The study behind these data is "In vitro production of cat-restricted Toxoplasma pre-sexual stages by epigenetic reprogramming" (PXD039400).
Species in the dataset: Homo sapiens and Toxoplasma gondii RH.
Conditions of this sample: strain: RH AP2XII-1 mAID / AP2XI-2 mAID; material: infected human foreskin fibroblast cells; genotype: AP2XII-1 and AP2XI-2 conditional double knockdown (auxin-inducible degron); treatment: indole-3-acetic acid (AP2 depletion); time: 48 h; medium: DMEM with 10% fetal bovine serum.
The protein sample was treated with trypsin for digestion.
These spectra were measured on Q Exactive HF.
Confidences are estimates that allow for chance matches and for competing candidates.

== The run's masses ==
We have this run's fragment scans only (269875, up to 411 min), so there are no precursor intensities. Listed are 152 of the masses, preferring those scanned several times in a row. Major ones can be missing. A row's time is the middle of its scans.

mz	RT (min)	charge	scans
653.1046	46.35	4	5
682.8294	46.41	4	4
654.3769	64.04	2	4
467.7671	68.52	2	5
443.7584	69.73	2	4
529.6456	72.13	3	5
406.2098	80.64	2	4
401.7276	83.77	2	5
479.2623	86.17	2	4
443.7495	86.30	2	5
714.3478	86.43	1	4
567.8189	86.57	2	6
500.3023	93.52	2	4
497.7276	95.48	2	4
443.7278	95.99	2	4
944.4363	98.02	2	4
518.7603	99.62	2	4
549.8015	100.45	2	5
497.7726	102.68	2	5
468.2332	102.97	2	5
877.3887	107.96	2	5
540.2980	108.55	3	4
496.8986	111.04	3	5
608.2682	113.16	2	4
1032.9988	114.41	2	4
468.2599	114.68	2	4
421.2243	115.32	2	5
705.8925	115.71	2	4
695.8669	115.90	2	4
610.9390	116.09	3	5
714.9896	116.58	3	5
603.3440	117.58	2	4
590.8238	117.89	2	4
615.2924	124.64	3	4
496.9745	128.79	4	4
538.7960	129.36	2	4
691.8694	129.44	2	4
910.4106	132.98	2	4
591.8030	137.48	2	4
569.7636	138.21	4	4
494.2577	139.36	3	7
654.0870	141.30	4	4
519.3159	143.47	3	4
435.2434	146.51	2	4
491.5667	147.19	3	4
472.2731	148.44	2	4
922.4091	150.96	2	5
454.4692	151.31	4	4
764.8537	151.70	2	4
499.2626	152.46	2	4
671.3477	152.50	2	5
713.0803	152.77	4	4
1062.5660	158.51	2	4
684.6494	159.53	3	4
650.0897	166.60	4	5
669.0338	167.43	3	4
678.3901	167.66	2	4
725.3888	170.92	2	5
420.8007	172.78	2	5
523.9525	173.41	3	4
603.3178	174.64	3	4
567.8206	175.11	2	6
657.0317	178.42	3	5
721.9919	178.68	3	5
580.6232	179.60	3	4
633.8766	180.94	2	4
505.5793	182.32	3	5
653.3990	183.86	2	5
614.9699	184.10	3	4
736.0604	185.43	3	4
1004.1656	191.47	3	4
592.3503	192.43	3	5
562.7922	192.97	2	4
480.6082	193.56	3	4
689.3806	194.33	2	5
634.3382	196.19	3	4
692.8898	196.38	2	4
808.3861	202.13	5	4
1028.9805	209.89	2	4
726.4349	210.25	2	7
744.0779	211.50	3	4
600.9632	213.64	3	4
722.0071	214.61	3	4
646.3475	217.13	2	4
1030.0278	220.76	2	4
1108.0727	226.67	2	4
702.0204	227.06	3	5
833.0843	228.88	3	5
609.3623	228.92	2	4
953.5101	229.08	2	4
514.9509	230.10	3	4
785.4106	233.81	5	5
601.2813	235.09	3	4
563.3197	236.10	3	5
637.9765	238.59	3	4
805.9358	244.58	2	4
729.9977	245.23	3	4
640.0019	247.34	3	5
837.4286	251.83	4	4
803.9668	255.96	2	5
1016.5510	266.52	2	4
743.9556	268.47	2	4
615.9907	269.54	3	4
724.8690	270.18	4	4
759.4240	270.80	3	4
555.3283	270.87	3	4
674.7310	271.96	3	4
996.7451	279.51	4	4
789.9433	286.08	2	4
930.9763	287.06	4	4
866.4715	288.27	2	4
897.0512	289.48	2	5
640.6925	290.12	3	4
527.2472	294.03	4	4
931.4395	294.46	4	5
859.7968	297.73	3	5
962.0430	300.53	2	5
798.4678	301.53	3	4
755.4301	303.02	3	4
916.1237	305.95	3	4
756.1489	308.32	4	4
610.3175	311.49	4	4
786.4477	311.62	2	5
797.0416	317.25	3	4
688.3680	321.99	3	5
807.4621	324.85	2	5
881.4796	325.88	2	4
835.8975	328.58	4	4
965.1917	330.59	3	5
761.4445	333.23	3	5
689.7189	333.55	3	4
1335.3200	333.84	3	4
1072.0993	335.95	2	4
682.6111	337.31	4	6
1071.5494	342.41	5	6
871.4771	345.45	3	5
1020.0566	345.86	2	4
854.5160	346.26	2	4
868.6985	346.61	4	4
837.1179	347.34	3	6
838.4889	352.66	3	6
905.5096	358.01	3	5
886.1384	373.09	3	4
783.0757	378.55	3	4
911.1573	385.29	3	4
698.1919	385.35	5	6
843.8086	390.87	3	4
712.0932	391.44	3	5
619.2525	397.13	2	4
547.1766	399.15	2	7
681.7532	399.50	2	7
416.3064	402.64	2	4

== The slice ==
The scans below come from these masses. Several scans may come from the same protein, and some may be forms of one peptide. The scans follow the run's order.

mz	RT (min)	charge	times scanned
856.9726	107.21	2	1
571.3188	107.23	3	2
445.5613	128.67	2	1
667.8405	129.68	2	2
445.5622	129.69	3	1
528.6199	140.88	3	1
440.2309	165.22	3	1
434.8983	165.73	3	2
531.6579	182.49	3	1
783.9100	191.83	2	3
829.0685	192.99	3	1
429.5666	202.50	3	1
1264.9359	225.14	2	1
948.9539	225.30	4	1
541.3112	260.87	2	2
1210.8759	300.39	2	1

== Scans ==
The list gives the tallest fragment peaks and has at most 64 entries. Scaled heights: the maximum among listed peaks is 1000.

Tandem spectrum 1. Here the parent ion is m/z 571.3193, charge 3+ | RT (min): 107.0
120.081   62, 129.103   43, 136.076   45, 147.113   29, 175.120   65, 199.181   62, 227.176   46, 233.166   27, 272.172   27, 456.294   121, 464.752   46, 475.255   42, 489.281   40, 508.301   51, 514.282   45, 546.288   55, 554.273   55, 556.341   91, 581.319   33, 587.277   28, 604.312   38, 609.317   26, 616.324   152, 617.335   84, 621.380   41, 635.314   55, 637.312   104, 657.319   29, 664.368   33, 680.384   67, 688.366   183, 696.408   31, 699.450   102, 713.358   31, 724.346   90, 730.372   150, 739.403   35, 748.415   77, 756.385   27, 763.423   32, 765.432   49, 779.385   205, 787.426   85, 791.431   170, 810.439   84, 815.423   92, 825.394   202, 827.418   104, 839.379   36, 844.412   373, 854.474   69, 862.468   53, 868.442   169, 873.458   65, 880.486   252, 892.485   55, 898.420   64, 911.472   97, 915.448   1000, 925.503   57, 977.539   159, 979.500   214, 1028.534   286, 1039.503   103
Assignment: KQTPAGLSAAVAAAAADAK - 90%
Source protein: Eukaryotic translation initiation factor 3 subunit H (TGVEG_251500, B6KHR8, Toxoplasma gondii)
Assigned peaks: y1-H2O = 129.10 | y1 = 147.11 | y5 = 475.26 | y6 = 546.29 | y7 = 617.34 | y8 = 688.37 | b7 = 696.41 | b8-H2O = 765.43 | y9 = 787.43 | b9 = 854.47 | b10 = 925.50

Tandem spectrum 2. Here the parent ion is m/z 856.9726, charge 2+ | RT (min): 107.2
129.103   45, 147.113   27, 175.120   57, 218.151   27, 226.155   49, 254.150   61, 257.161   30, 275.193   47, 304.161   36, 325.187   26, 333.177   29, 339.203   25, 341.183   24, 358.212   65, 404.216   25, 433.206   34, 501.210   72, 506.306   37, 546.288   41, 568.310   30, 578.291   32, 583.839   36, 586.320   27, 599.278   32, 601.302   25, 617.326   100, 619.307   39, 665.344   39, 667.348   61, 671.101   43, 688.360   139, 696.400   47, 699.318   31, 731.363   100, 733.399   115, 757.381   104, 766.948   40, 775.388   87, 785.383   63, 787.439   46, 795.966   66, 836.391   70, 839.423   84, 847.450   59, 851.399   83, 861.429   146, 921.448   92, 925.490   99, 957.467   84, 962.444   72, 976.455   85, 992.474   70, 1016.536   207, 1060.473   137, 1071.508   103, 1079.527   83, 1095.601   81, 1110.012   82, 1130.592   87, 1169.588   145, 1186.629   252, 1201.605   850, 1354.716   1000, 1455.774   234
Assignment: KQTPAGLSAAVAAAAADAK with an M+1 precursor - 99%
Source protein: Eukaryotic translation initiation factor 3 subunit H (TGVEG_251500, B6KHR8, Toxoplasma gondii)
Assigned peaks: y1-H2O = 129.10 | y1 = 147.11 | y2 = 218.15 | b2 = 257.16 | y3 = 333.18 | int(PAGL) = 339.20 | b3-NH3 = 341.18 | b3 = 358.21 | y4 = 404.22 | y6 = 546.29 | b13++ = 583.84 | y7 = 617.33 | y8 = 688.36 | b7 = 696.40 | y9 = 787.44 | precursor-H2O++ = 847.45 | y12 = 1016.54 | b12 = 1095.60 | y14 = 1186.63 | y16 = 1354.72 | y17 = 1455.77

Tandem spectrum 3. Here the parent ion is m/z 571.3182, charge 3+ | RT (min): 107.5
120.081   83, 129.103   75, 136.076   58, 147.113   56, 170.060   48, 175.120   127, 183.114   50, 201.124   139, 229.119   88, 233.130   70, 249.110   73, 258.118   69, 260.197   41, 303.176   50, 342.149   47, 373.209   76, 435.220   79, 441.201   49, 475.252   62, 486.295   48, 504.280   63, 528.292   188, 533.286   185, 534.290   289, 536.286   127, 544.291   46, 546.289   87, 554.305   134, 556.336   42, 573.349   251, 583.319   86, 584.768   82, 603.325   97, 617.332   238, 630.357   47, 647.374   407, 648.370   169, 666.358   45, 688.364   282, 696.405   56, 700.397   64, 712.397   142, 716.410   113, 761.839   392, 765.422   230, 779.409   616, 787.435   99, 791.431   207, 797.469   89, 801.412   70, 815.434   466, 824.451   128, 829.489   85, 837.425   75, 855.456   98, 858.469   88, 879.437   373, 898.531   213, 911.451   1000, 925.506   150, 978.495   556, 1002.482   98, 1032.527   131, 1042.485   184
The same precursor as scan 1. Recurring here: that scan's b7, b10, y1, y5, y6, y7, y8 and y9.
Assignment: KQTPAGLSAAVAAAAADAK - 99%
Source protein: Eukaryotic translation initiation factor 3 subunit H (TGVEG_251500, B6KHR8, Toxoplasma gondii)
Assigned peaks: y1-H2O = 129.10 | y1 = 147.11 | y2-NH3 = 201.12 | y5 = 475.25 | b11-NH3++ = 504.28 | y6 = 546.29 | b6 = 583.32 | y7 = 617.33 | y8 = 688.36 | b7 = 696.41 | b8-H2O = 765.42 | y9 = 787.44 | y10 = 858.47 | b10 = 925.51

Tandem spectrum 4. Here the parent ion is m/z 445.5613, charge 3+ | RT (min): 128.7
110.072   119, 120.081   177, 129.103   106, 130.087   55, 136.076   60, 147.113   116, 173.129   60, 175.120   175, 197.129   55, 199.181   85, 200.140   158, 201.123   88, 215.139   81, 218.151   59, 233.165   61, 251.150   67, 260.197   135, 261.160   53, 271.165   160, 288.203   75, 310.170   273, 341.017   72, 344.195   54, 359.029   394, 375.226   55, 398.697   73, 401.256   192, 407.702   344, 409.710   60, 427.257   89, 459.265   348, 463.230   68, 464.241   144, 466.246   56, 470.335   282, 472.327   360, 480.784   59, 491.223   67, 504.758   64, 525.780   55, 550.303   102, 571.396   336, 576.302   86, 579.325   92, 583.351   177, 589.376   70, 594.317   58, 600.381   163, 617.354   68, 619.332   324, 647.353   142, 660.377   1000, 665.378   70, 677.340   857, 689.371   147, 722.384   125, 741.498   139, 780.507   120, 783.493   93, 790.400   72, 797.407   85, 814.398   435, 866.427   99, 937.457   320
Assignment: M[+15.9949]FLLHW[+31.9898]GNLR - 90%
Source protein: Eukaryotic translation initiation factor 3 subunit H (TGVEG_251500, B6KHR8, Toxoplasma gondii)
Assigned peaks: Imm-H = 110.07 | Imm-F = 120.08 | y1 = 175.12 | y2 = 288.20 | b3-CH4SO = 344.20 | y6++ = 407.70 | y4 = 459.27 | y7++ = 464.24 | y9++ = 594.32 | y5 = 677.34 | y6 = 814.40

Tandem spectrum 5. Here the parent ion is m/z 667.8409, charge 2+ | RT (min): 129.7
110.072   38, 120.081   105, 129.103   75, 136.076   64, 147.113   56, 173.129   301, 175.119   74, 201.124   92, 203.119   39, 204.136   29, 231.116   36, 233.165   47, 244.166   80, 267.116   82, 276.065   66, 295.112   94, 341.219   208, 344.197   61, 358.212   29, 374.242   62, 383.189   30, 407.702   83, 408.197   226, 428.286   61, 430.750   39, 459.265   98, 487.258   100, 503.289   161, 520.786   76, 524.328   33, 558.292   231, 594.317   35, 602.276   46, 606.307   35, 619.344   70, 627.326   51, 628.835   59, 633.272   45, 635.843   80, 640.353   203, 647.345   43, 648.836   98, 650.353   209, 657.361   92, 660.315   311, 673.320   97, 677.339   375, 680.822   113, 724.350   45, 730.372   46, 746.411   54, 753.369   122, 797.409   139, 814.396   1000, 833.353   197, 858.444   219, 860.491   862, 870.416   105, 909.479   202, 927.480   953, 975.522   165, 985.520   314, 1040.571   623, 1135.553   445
Same neutral mass as scan 4, at another charge. Shared peaks include that scan's y1, y4, y5, y6, y6++ and y9++.
Assignment: M[+15.9949]FLLHW[+31.9898]GNLR - 90%
Source protein: Eukaryotic translation initiation factor 3 subunit H (TGVEG_251500, B6KHR8, Toxoplasma gondii)
Assigned peaks: Imm-H = 110.07 | Imm-F = 120.08 | y1 = 175.12 | b2-CH4SO = 231.12 | a2 = 267.12 | b2 = 295.11 | b3-CH4SO = 344.20 | int(FLL) = 374.24 | y6++ = 407.70 | b3 = 408.20 | y4 = 459.27 | y8++ = 520.79 | y9++ = 594.32 | precursor-CH4SO++ = 635.84 | y5-NH3 = 660.32 | y5 = 677.34 | y6 = 814.40 | y7 = 927.48 | y8 = 1040.57

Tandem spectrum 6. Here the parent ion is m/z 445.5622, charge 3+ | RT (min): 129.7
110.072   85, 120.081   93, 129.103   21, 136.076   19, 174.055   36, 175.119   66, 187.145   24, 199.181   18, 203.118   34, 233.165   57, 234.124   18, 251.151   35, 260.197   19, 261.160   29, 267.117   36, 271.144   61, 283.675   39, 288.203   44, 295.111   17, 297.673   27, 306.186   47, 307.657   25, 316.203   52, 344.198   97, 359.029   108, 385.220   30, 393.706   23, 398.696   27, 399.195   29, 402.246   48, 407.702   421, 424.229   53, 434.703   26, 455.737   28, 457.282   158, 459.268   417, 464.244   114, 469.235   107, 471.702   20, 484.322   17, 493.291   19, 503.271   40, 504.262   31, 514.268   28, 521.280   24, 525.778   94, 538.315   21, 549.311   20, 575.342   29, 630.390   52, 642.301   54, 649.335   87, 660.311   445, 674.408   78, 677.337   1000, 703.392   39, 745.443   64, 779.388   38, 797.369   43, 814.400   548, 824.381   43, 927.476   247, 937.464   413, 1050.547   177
The same neutral mass as scan 5, in a different charge state and at about the same time. The peaks in common include scan 5's b2, y1, y4, y5, y6, y6++ and y7.
Assignment: M[+15.9949]FLLHW[+31.9898]GNLR - 90%
Source protein: Eukaryotic translation initiation factor 3 subunit H (TGVEG_251500, B6KHR8, Toxoplasma gondii)
Assigned peaks: Imm-H = 110.07 | Imm-F = 120.08 | y1 = 175.12 | int(FL-CO) = 233.17 | int(LH) = 251.15 | int(FL) = 261.16 | a2 = 267.12 | y2 = 288.20 | b2 = 295.11 | b3-CH4SO = 344.20 | y3-NH3 = 385.22 | y3 = 402.25 | y6++ = 407.70 | precursor-CH4SO+++ = 424.23 | b4-CH4SO = 457.28 | y4 = 459.27 | y7++ = 464.24 | b4-H2O = 503.27 | b4 = 521.28 | y5-NH3 = 660.31 | y5 = 677.34 | y6-NH3 = 797.37 | y6 = 814.40 | y7 = 927.48

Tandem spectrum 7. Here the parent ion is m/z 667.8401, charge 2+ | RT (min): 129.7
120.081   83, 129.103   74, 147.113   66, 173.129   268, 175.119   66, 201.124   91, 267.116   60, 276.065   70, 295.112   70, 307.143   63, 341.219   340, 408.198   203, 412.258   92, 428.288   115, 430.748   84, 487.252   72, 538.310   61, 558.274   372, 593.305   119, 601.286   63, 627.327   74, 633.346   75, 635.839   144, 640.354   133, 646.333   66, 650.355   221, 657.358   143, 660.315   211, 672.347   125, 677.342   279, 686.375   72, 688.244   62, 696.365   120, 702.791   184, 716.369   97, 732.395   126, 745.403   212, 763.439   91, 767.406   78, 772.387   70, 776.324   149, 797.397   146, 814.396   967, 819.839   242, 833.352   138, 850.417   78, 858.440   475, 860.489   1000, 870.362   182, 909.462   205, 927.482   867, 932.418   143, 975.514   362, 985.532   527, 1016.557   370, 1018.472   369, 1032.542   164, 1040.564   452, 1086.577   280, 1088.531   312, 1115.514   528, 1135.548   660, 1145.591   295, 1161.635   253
Same neutral mass as scan 6, at another charge and at about the same time. The peaks in common include that scan's b2, y1, y5, y6 and y7.
Assignment: M[+15.9949]FLLHW[+31.9898]GNLR - 85%
Source protein: Eukaryotic translation initiation factor 3 subunit H (TGVEG_251500, B6KHR8, Toxoplasma gondii)
Assigned peaks: Imm-F = 120.08 | y1 = 175.12 | a2 = 267.12 | b2 = 295.11 | b3 = 408.20 | precursor-CH4SO++ = 635.84 | y5-NH3 = 660.32 | y5 = 677.34 | y6 = 814.40 | y7 = 927.48 | y8 = 1040.56

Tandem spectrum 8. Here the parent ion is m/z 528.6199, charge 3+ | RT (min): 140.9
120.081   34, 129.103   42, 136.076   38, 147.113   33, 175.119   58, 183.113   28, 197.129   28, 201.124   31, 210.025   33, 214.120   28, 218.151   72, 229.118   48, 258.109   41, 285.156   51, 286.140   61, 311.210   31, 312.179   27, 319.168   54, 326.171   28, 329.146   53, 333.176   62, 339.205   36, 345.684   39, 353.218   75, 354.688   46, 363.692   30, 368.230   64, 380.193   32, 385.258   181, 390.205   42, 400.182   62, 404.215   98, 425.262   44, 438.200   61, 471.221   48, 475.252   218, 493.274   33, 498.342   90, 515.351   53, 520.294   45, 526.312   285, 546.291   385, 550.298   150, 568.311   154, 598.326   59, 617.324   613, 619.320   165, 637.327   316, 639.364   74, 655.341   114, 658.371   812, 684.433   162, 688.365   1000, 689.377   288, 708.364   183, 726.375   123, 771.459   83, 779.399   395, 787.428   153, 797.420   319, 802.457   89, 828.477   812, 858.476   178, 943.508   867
Relative to scan 3, the neutral mass is about 128.09 Da lighter. Shared peaks include scan 3's y1, y5, y6, y7, y8, y9 and y10. Shifted by that mass: that scan's b7 to 568.31 (b6 here), b10 to 797.42 (b9 here).
Assignment: QTPAGLSAAVAAAAADAK - 99%
Source protein: Eukaryotic translation initiation factor 3 subunit H (TGVEG_251500, B6KHR8, Toxoplasma gondii)
Assigned peaks: y1-H2O = 129.10 | y1 = 147.11 | y2-NH3 = 201.12 | int(AAA) = 214.12 | y2 = 218.15 | int(AAD) = 258.11 | int(AAAA) = 285.16 | int(AAAD) = 329.15 | y3 = 333.18 | int(PAGL) = 339.21 | b4-H2O = 380.19 | y4 = 404.22 | b5-NH3 = 438.20 | y5 = 475.25 | y6 = 546.29 | b6-H2O = 550.30 | b6 = 568.31 | y7 = 617.32 | b7-H2O = 637.33 | b7 = 655.34 | y8 = 688.37 | b8-H2O = 708.36 | b8 = 726.38 | b9-H2O = 779.40 | y9 = 787.43 | b9 = 797.42 | y10 = 858.48

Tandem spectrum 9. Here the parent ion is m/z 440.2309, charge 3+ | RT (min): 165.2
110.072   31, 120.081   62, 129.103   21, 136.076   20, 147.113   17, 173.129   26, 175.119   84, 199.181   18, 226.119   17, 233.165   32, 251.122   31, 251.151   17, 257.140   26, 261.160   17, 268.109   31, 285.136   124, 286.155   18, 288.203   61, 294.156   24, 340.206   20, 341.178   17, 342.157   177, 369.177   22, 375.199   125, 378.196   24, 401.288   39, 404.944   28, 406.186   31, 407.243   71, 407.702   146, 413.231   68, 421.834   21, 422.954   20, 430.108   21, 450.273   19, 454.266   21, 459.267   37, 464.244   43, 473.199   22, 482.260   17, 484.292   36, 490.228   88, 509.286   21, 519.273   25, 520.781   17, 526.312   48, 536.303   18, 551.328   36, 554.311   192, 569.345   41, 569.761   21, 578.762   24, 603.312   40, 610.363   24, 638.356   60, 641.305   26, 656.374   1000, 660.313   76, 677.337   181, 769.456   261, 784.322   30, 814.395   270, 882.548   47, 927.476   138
Compared with scan 4, the neutral mass is about 15.99 Da lighter. Recurring here: that scan's y1, y2, y4, y5, y6, y6++ and y7++.
Assignment: MFLLHW[+31.9898]GNLR - 90%
Source protein: Eukaryotic translation initiation factor 3 subunit H (TGVEG_251500, B6KHR8, Toxoplasma gondii)
Assigned peaks: Imm-H = 110.07 | Imm-F = 120.08 | y1 = 175.12 | a2 = 251.12 | y2 = 288.20 | y6++ = 407.70 | y4 = 459.27 | y7++ = 464.24 | y8++ = 520.78 | y5-NH3 = 660.31 | y5 = 677.34 | y6 = 814.40 | y7 = 927.48

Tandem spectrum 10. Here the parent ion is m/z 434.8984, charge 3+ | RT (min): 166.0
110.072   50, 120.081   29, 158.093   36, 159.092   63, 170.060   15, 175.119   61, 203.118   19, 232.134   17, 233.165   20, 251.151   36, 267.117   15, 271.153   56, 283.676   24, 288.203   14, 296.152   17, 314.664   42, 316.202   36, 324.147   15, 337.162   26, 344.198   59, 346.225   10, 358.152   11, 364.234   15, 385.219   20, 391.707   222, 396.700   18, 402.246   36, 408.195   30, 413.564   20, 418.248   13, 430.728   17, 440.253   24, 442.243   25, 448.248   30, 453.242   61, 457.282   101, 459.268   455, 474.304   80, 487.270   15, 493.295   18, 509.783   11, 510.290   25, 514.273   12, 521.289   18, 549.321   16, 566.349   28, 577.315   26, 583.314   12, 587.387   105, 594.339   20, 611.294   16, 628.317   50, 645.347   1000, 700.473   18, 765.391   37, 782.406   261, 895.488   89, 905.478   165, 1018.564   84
Against scan 4, this peptide measures about 31.99 Da lighter. Recurring here: scan 4's y1, y2 and y4. Shifted by that mass, divided by the ion's charge: scan 4's y5 to 645.35, y6 to 782.41, y6++ to 391.71, y7++ to 448.25.
Assignment: M[+15.9949]FLLHWGNLR - 99%
Source protein: Eukaryotic translation initiation factor 3 subunit H (TGVEG_251500, B6KHR8, Toxoplasma gondii)
Assigned peaks: Imm-H = 110.07 | Imm-F = 120.08 | y1-NH3 = 158.09 | Imm-W = 159.09 | y1 = 175.12 | int(LH) = 251.15 | a2 = 267.12 | y2 = 288.20 | int(HW-CO) = 296.15 | y5-NH3++ = 314.66 | int(HW) = 324.15 | b3-CH4SO = 344.20 | int(WGN) = 358.15 | int(LLH) = 364.23 | y3-NH3 = 385.22 | y6++ = 391.71 | y3 = 402.25 | b3 = 408.20 | precursor-CH4SO+++ = 413.56 | y4-NH3 = 442.24 | y7++ = 448.25 | b4-CH4SO = 457.28 | y4 = 459.27 | b5-CH4SO = 594.34 | y5-NH3 = 628.32 | y5 = 645.35 | y6 = 782.41 | y7 = 895.49

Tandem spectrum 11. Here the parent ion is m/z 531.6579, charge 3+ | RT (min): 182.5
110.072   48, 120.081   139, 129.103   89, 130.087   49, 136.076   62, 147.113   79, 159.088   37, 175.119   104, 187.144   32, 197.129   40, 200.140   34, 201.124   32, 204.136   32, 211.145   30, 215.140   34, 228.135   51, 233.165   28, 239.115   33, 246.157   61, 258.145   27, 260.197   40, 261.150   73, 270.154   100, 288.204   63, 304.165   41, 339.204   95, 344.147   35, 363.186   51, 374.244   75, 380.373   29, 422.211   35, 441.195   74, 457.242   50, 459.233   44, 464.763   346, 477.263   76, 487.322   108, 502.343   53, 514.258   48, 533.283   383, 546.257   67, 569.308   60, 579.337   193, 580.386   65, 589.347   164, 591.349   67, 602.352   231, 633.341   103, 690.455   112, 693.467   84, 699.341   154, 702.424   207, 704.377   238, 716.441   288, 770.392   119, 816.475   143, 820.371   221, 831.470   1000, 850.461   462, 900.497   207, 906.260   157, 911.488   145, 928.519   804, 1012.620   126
Assignment: KLPLQIPVAVGC[+57.0215]IGK - 90%
Source protein: Aminopeptidase N, putative (BN1205_065140, B9Q7I5, Toxoplasma gondii)
Assigned peaks: y1-H2O = 129.10 | y1-NH3 = 130.09 | y1 = 147.11 | y2 = 204.14 | b5 = 580.39 | y6 = 633.34 | b6 = 693.47 | y7 = 704.38 | y9 = 900.50

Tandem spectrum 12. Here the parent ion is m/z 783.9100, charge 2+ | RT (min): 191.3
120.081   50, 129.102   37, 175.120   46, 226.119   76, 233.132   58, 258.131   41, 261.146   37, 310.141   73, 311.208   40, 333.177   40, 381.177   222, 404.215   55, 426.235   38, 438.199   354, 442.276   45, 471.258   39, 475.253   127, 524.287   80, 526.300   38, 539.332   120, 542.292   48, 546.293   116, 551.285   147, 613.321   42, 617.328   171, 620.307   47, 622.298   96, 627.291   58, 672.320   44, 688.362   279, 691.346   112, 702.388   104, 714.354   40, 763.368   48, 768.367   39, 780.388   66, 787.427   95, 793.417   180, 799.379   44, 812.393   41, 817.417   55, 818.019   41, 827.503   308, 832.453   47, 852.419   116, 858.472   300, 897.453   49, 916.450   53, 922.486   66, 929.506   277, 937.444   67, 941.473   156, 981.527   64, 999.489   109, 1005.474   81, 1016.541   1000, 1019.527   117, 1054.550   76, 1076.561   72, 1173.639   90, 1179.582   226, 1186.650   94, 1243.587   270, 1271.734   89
Against scan 8, this peptide measures about 17.03 Da lighter. Recurring here: that scan's y3, y4, y5, y6, y7, y8, y9 and y10. Shifted by that mass: that scan's b6 to 551.29, b9 to 780.39.
Assignment: [-17.0265]-QTPAGLSAAVAAAAADAK - 99%
Source protein: Eukaryotic translation initiation factor 3 subunit H (TGVEG_251500, B6KHR8, Toxoplasma gondii)
Assigned peaks: y1-H2O = 129.10 | int(PAG) = 226.12 | b3 = 310.14 | y3 = 333.18 | b4 = 381.18 | y4 = 404.22 | int(PAGLS) = 426.24 | b5 = 438.20 | y5 = 475.25 | y6 = 546.29 | b6 = 551.29 | y7 = 617.33 | b7-H2O = 620.31 | y8 = 688.36 | b8-H2O = 691.35 | b9-NH3 = 763.37 | b9 = 780.39 | y9 = 787.43 | y10 = 858.47 | y11 = 929.51 | y12 = 1016.54 | y14 = 1186.65

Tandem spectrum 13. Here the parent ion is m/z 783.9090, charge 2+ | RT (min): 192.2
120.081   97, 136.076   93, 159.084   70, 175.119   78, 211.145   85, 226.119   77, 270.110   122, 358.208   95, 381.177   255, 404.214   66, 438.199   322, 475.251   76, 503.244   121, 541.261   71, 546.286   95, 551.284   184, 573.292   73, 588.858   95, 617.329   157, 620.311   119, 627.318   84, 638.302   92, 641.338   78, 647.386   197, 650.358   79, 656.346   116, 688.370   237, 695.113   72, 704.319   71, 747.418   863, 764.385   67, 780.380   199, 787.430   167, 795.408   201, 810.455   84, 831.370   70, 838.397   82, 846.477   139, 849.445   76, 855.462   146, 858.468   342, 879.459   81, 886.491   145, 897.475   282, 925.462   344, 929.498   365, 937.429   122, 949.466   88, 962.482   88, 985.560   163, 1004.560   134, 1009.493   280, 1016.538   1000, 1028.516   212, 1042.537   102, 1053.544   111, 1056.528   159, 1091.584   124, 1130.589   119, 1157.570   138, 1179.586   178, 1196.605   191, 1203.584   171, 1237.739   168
Same precursor as scan 12. The peaks in common include that scan's y5, y6, y7, y8, y9, y10, y11 and y12.
Assignment: [-17.0265]-QTPAGLSAAVAAAAADAK - 99%
Source protein: Eukaryotic translation initiation factor 3 subunit H (TGVEG_251500, B6KHR8, Toxoplasma gondii)
Assigned peaks: int(PAG) = 226.12 | b4 = 381.18 | y4 = 404.21 | b5 = 438.20 | y5 = 475.25 | y6 = 546.29 | b6 = 551.28 | y7 = 617.33 | b7-H2O = 620.31 | y8 = 688.37 | b9 = 780.38 | y9 = 787.43 | y10 = 858.47 | b10 = 879.46 | y11 = 929.50 | y12 = 1016.54

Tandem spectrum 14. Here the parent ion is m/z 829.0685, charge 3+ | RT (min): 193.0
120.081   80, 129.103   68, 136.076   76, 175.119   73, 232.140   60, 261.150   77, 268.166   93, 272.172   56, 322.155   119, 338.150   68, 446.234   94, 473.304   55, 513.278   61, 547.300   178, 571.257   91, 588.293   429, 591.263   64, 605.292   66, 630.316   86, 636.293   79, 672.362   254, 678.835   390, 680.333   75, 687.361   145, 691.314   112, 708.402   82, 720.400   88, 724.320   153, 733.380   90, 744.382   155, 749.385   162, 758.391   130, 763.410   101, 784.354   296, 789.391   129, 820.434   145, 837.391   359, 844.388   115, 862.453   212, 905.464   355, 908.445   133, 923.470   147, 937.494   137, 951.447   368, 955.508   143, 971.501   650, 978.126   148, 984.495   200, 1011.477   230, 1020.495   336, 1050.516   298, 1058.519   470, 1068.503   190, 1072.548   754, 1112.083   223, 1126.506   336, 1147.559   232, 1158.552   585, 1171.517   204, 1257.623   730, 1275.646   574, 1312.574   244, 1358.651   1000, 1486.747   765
Assignment: WYSQAGTPHVTVSSFIYDAAER - 90%
Source protein: Aminopeptidase N, putative (BN1205_065140, B9Q7I5, Toxoplasma gondii)
Assigned peaks: Imm-F = 120.08 | Imm-Y = 136.08 | y1 = 175.12 | a2 = 322.16 | y4 = 446.23 | y10-NH3++ = 571.26 | y6 = 724.32 | y14-NH3++ = 789.39 | y8 = 984.50 | b18-H2O++ = 1011.48 | b18++ = 1020.50 | y20++ = 1068.50 | y10 = 1158.55 | y11 = 1257.62 | y12 = 1358.65

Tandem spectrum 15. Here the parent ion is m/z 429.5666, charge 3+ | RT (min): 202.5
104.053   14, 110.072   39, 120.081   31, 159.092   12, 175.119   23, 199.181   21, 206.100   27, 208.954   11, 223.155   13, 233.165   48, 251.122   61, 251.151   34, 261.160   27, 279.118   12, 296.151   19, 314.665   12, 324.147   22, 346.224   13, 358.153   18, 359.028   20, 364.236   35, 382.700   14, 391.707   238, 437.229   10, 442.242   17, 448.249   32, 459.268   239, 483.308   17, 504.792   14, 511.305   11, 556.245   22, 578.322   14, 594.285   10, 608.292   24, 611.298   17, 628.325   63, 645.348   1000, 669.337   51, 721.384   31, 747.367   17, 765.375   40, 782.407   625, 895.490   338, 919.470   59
Compared with scan 10, this peptide measures about 16.00 Da lighter. The peaks in common include that scan's y1, y4, y5, y6, y6++, y7 and y7++.
Assignment: MFLLHWGNLR - 99%
Source protein: Eukaryotic translation initiation factor 3 subunit H (TGVEG_251500, B6KHR8, Toxoplasma gondii)
Assigned peaks: Imm-M = 104.05 | Imm-H = 110.07 | Imm-F = 120.08 | Imm-W = 159.09 | y1 = 175.12 | int(LH-CO) = 223.16 | int(FL-CO) = 233.17 | a2 = 251.12 | int(LH) = 251.15 | int(FL) = 261.16 | b2 = 279.12 | int(HW-CO) = 296.15 | y5-NH3++ = 314.67 | int(HW) = 324.15 | int(WGN) = 358.15 | int(LLH) = 364.24 | y6++ = 391.71 | int(LHW) = 437.23 | y4-NH3 = 442.24 | y7++ = 448.25 | y4 = 459.27 | y8++ = 504.79 | int(FLLH) = 511.31 | y9++ = 578.32 | y5-NH3 = 628.33 | y5 = 645.35 | y6-NH3 = 765.38 | y6 = 782.41 | y7 = 895.49

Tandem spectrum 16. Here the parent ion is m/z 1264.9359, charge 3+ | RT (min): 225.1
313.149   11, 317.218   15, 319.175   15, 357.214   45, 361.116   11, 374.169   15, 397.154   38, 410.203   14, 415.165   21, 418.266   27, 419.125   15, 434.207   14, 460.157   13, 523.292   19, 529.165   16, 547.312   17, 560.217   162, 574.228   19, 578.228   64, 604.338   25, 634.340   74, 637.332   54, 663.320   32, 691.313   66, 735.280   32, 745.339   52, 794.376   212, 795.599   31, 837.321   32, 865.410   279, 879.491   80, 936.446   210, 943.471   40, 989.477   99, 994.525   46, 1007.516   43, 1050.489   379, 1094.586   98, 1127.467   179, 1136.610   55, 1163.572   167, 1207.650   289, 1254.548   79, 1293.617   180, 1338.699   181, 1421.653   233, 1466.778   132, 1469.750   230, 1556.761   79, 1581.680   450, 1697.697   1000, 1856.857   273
Assignment: KIDPPSQLNTLMMSSQAQLQC[+57.0215]EEINAAC[+57.0215]SETLGK - 99%
Source protein: Eukaryotic translation initiation factor 3 subunit H (TGVEG_251500, B6KHR8, Toxoplasma gondii)
Assigned peaks: int(PSQ) = 313.15 | y3 = 317.22 | b3 = 357.21 | int(SSQA) = 374.17 | int(PPSQ) = 410.20 | y4 = 418.27 | int(C[+57.0215]EE) = 419.13 | y5 = 547.31 | b11++ = 604.34 | y6 = 634.34 | int(PPSQLN) = 637.33 | y7 = 794.38 | y8 = 865.41 | b8 = 879.49 | y9 = 936.45 | y10 = 1050.49 | b10 = 1094.59 | y11 = 1163.57 | b12 = 1338.70 | y13 = 1421.65 | b13 = 1469.75 | y14 = 1581.68

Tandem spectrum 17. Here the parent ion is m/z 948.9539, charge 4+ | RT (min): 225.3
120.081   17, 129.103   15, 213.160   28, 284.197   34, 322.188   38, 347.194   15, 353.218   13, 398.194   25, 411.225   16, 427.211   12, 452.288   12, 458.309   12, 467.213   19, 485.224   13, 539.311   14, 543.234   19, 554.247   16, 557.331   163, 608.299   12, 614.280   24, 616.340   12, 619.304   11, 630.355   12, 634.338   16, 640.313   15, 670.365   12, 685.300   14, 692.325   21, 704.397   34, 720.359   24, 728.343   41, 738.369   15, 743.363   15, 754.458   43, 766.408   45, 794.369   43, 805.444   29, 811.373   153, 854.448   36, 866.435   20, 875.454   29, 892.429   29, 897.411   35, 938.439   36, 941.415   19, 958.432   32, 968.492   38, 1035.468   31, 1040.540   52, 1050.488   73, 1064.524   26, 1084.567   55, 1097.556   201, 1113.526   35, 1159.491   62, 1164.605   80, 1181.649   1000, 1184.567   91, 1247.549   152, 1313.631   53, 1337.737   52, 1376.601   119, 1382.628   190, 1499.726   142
The same neutral mass as scan 16, at another charge and at about the same time. Recurring here: that scan's y6, y7 and y10.
Assignment: KIDPPSQLNTLMMSSQAQLQC[+57.0215]EEINAAC[+57.0215]SETLGK - 60%
Source protein: Eukaryotic translation initiation factor 3 subunit H (TGVEG_251500, B6KHR8, Toxoplasma gondii), if the peptide is right
Assigned peaks: y1-H2O = 129.10 | y6-H2O = 616.34 | y6 = 634.34 | b7 = 766.41 | y7 = 794.37 | y10 = 1050.49 | b20-H2O++ = 1097.56

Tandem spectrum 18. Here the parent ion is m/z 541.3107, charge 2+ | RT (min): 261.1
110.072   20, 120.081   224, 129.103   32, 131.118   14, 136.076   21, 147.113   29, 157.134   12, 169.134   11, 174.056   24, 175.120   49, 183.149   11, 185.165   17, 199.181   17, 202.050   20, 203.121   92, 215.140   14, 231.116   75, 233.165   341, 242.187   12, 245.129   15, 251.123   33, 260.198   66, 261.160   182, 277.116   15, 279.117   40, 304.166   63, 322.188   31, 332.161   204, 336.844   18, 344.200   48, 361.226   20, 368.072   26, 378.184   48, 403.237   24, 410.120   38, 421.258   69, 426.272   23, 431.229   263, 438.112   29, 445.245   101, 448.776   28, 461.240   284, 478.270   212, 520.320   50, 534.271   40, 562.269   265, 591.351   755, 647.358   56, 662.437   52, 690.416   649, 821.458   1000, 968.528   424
Assignment: LFMVLW[+31.9898]LK - 90%
Source protein: Chloride intracellular channel protein 1 (CLIC1, O00299, Homo sapiens)
Assigned peaks: Imm-F = 120.08 | y1-H2O = 129.10 | y1 = 147.11 | int(MV-CO) = 203.12 | int(MV) = 231.12 | a2 = 233.17 | y2-H2O = 242.19 | int(FM-CO) = 251.12 | y2 = 260.20 | b2 = 261.16 | int(FM) = 279.12 | int(LW[+31.9898]-CO) = 304.17 | int(LW[+31.9898]) = 332.16 | int(MVL) = 344.20 | int(FMV) = 378.18 | int(VLW[+31.9898]) = 431.23 | int(LW[+31.9898]L) = 445.25 | y3-NH3 = 461.24 | y3 = 478.27 | int(MVLW[+31.9898]) = 562.27 | y4 = 591.35 | y5 = 690.42 | y6 = 821.46 | y7 = 968.53

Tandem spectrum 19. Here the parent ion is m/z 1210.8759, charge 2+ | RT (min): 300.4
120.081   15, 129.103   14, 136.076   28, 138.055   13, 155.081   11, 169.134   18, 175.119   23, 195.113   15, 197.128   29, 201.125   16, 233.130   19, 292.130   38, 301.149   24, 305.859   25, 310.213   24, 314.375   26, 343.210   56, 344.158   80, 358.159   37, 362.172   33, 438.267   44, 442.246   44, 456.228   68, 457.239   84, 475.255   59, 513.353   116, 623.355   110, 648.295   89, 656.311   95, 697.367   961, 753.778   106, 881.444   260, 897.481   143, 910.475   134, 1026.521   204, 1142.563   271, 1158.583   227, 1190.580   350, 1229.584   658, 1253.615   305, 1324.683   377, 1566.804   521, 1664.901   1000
Assignment: no confident match

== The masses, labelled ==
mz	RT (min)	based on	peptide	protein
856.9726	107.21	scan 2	KQTPAGLSAAVAAAAADAK with an M+1 precursor	Eukaryotic translation initiation factor 3 subunit H (B6KHR8)
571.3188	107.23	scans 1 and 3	KQTPAGLSAAVAAAAADAK	Eukaryotic translation initiation factor 3 subunit H (B6KHR8)
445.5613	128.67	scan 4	M[+15.9949]FLLHW[+31.9898]GNLR	Eukaryotic translation initiation factor 3 subunit H (B6KHR8)
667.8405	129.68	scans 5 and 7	M[+15.9949]FLLHW[+31.9898]GNLR	Eukaryotic translation initiation factor 3 subunit H (B6KHR8)
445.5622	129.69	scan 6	M[+15.9949]FLLHW[+31.9898]GNLR	Eukaryotic translation initiation factor 3 subunit H (B6KHR8)
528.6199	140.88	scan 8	QTPAGLSAAVAAAAADAK	Eukaryotic translation initiation factor 3 subunit H (B6KHR8)
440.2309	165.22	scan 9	MFLLHW[+31.9898]GNLR	Eukaryotic translation initiation factor 3 subunit H (B6KHR8)
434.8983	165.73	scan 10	M[+15.9949]FLLHWGNLR	Eukaryotic translation initiation factor 3 subunit H (B6KHR8)
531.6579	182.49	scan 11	KLPLQIPVAVGC[+57.0215]IGK	Aminopeptidase N, putative (B9Q7I5)
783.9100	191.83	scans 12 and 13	[-17.0265]-QTPAGLSAAVAAAAADAK	Eukaryotic translation initiation factor 3 subunit H (B6KHR8)
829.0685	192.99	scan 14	WYSQAGTPHVTVSSFIYDAAER	Aminopeptidase N, putative (B9Q7I5)
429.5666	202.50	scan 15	MFLLHWGNLR	Eukaryotic translation initiation factor 3 subunit H (B6KHR8)
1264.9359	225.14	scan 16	KIDPPSQLNTLMMSSQAQLQC[+57.0215]EEINAAC[+57.0215]SETLGK	Eukaryotic translation initiation factor 3 subunit H (B6KHR8)
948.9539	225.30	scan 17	KIDPPSQLNTLMMSSQAQLQC[+57.0215]EEINAAC[+57.0215]SETLGK (uncertain)	Eukaryotic translation initiation factor 3 subunit H (B6KHR8), if the peptide is right
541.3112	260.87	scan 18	LFMVLW[+31.9898]LK	CLIC1
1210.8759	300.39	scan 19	unknown	-

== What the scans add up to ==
- Scans 1, 2, 3, 4, 5, 6, 7, 8, 9, 10, 12, 13, 15 and 16: 4 peptides of Eukaryotic translation initiation factor 3 subunit H (TGVEG_251500, B6KHR8, Toxoplasma gondii). These scans cover residues 537-580 and 582-600 of its 600 residues. Scan 17 may belong here too.
- Scans 11 and 14: 2 peptides of Aminopeptidase N, putative (BN1205_065140, B9Q7I5, Toxoplasma gondii). These scans cover residues 518-539 and 558-572 of its 970 residues.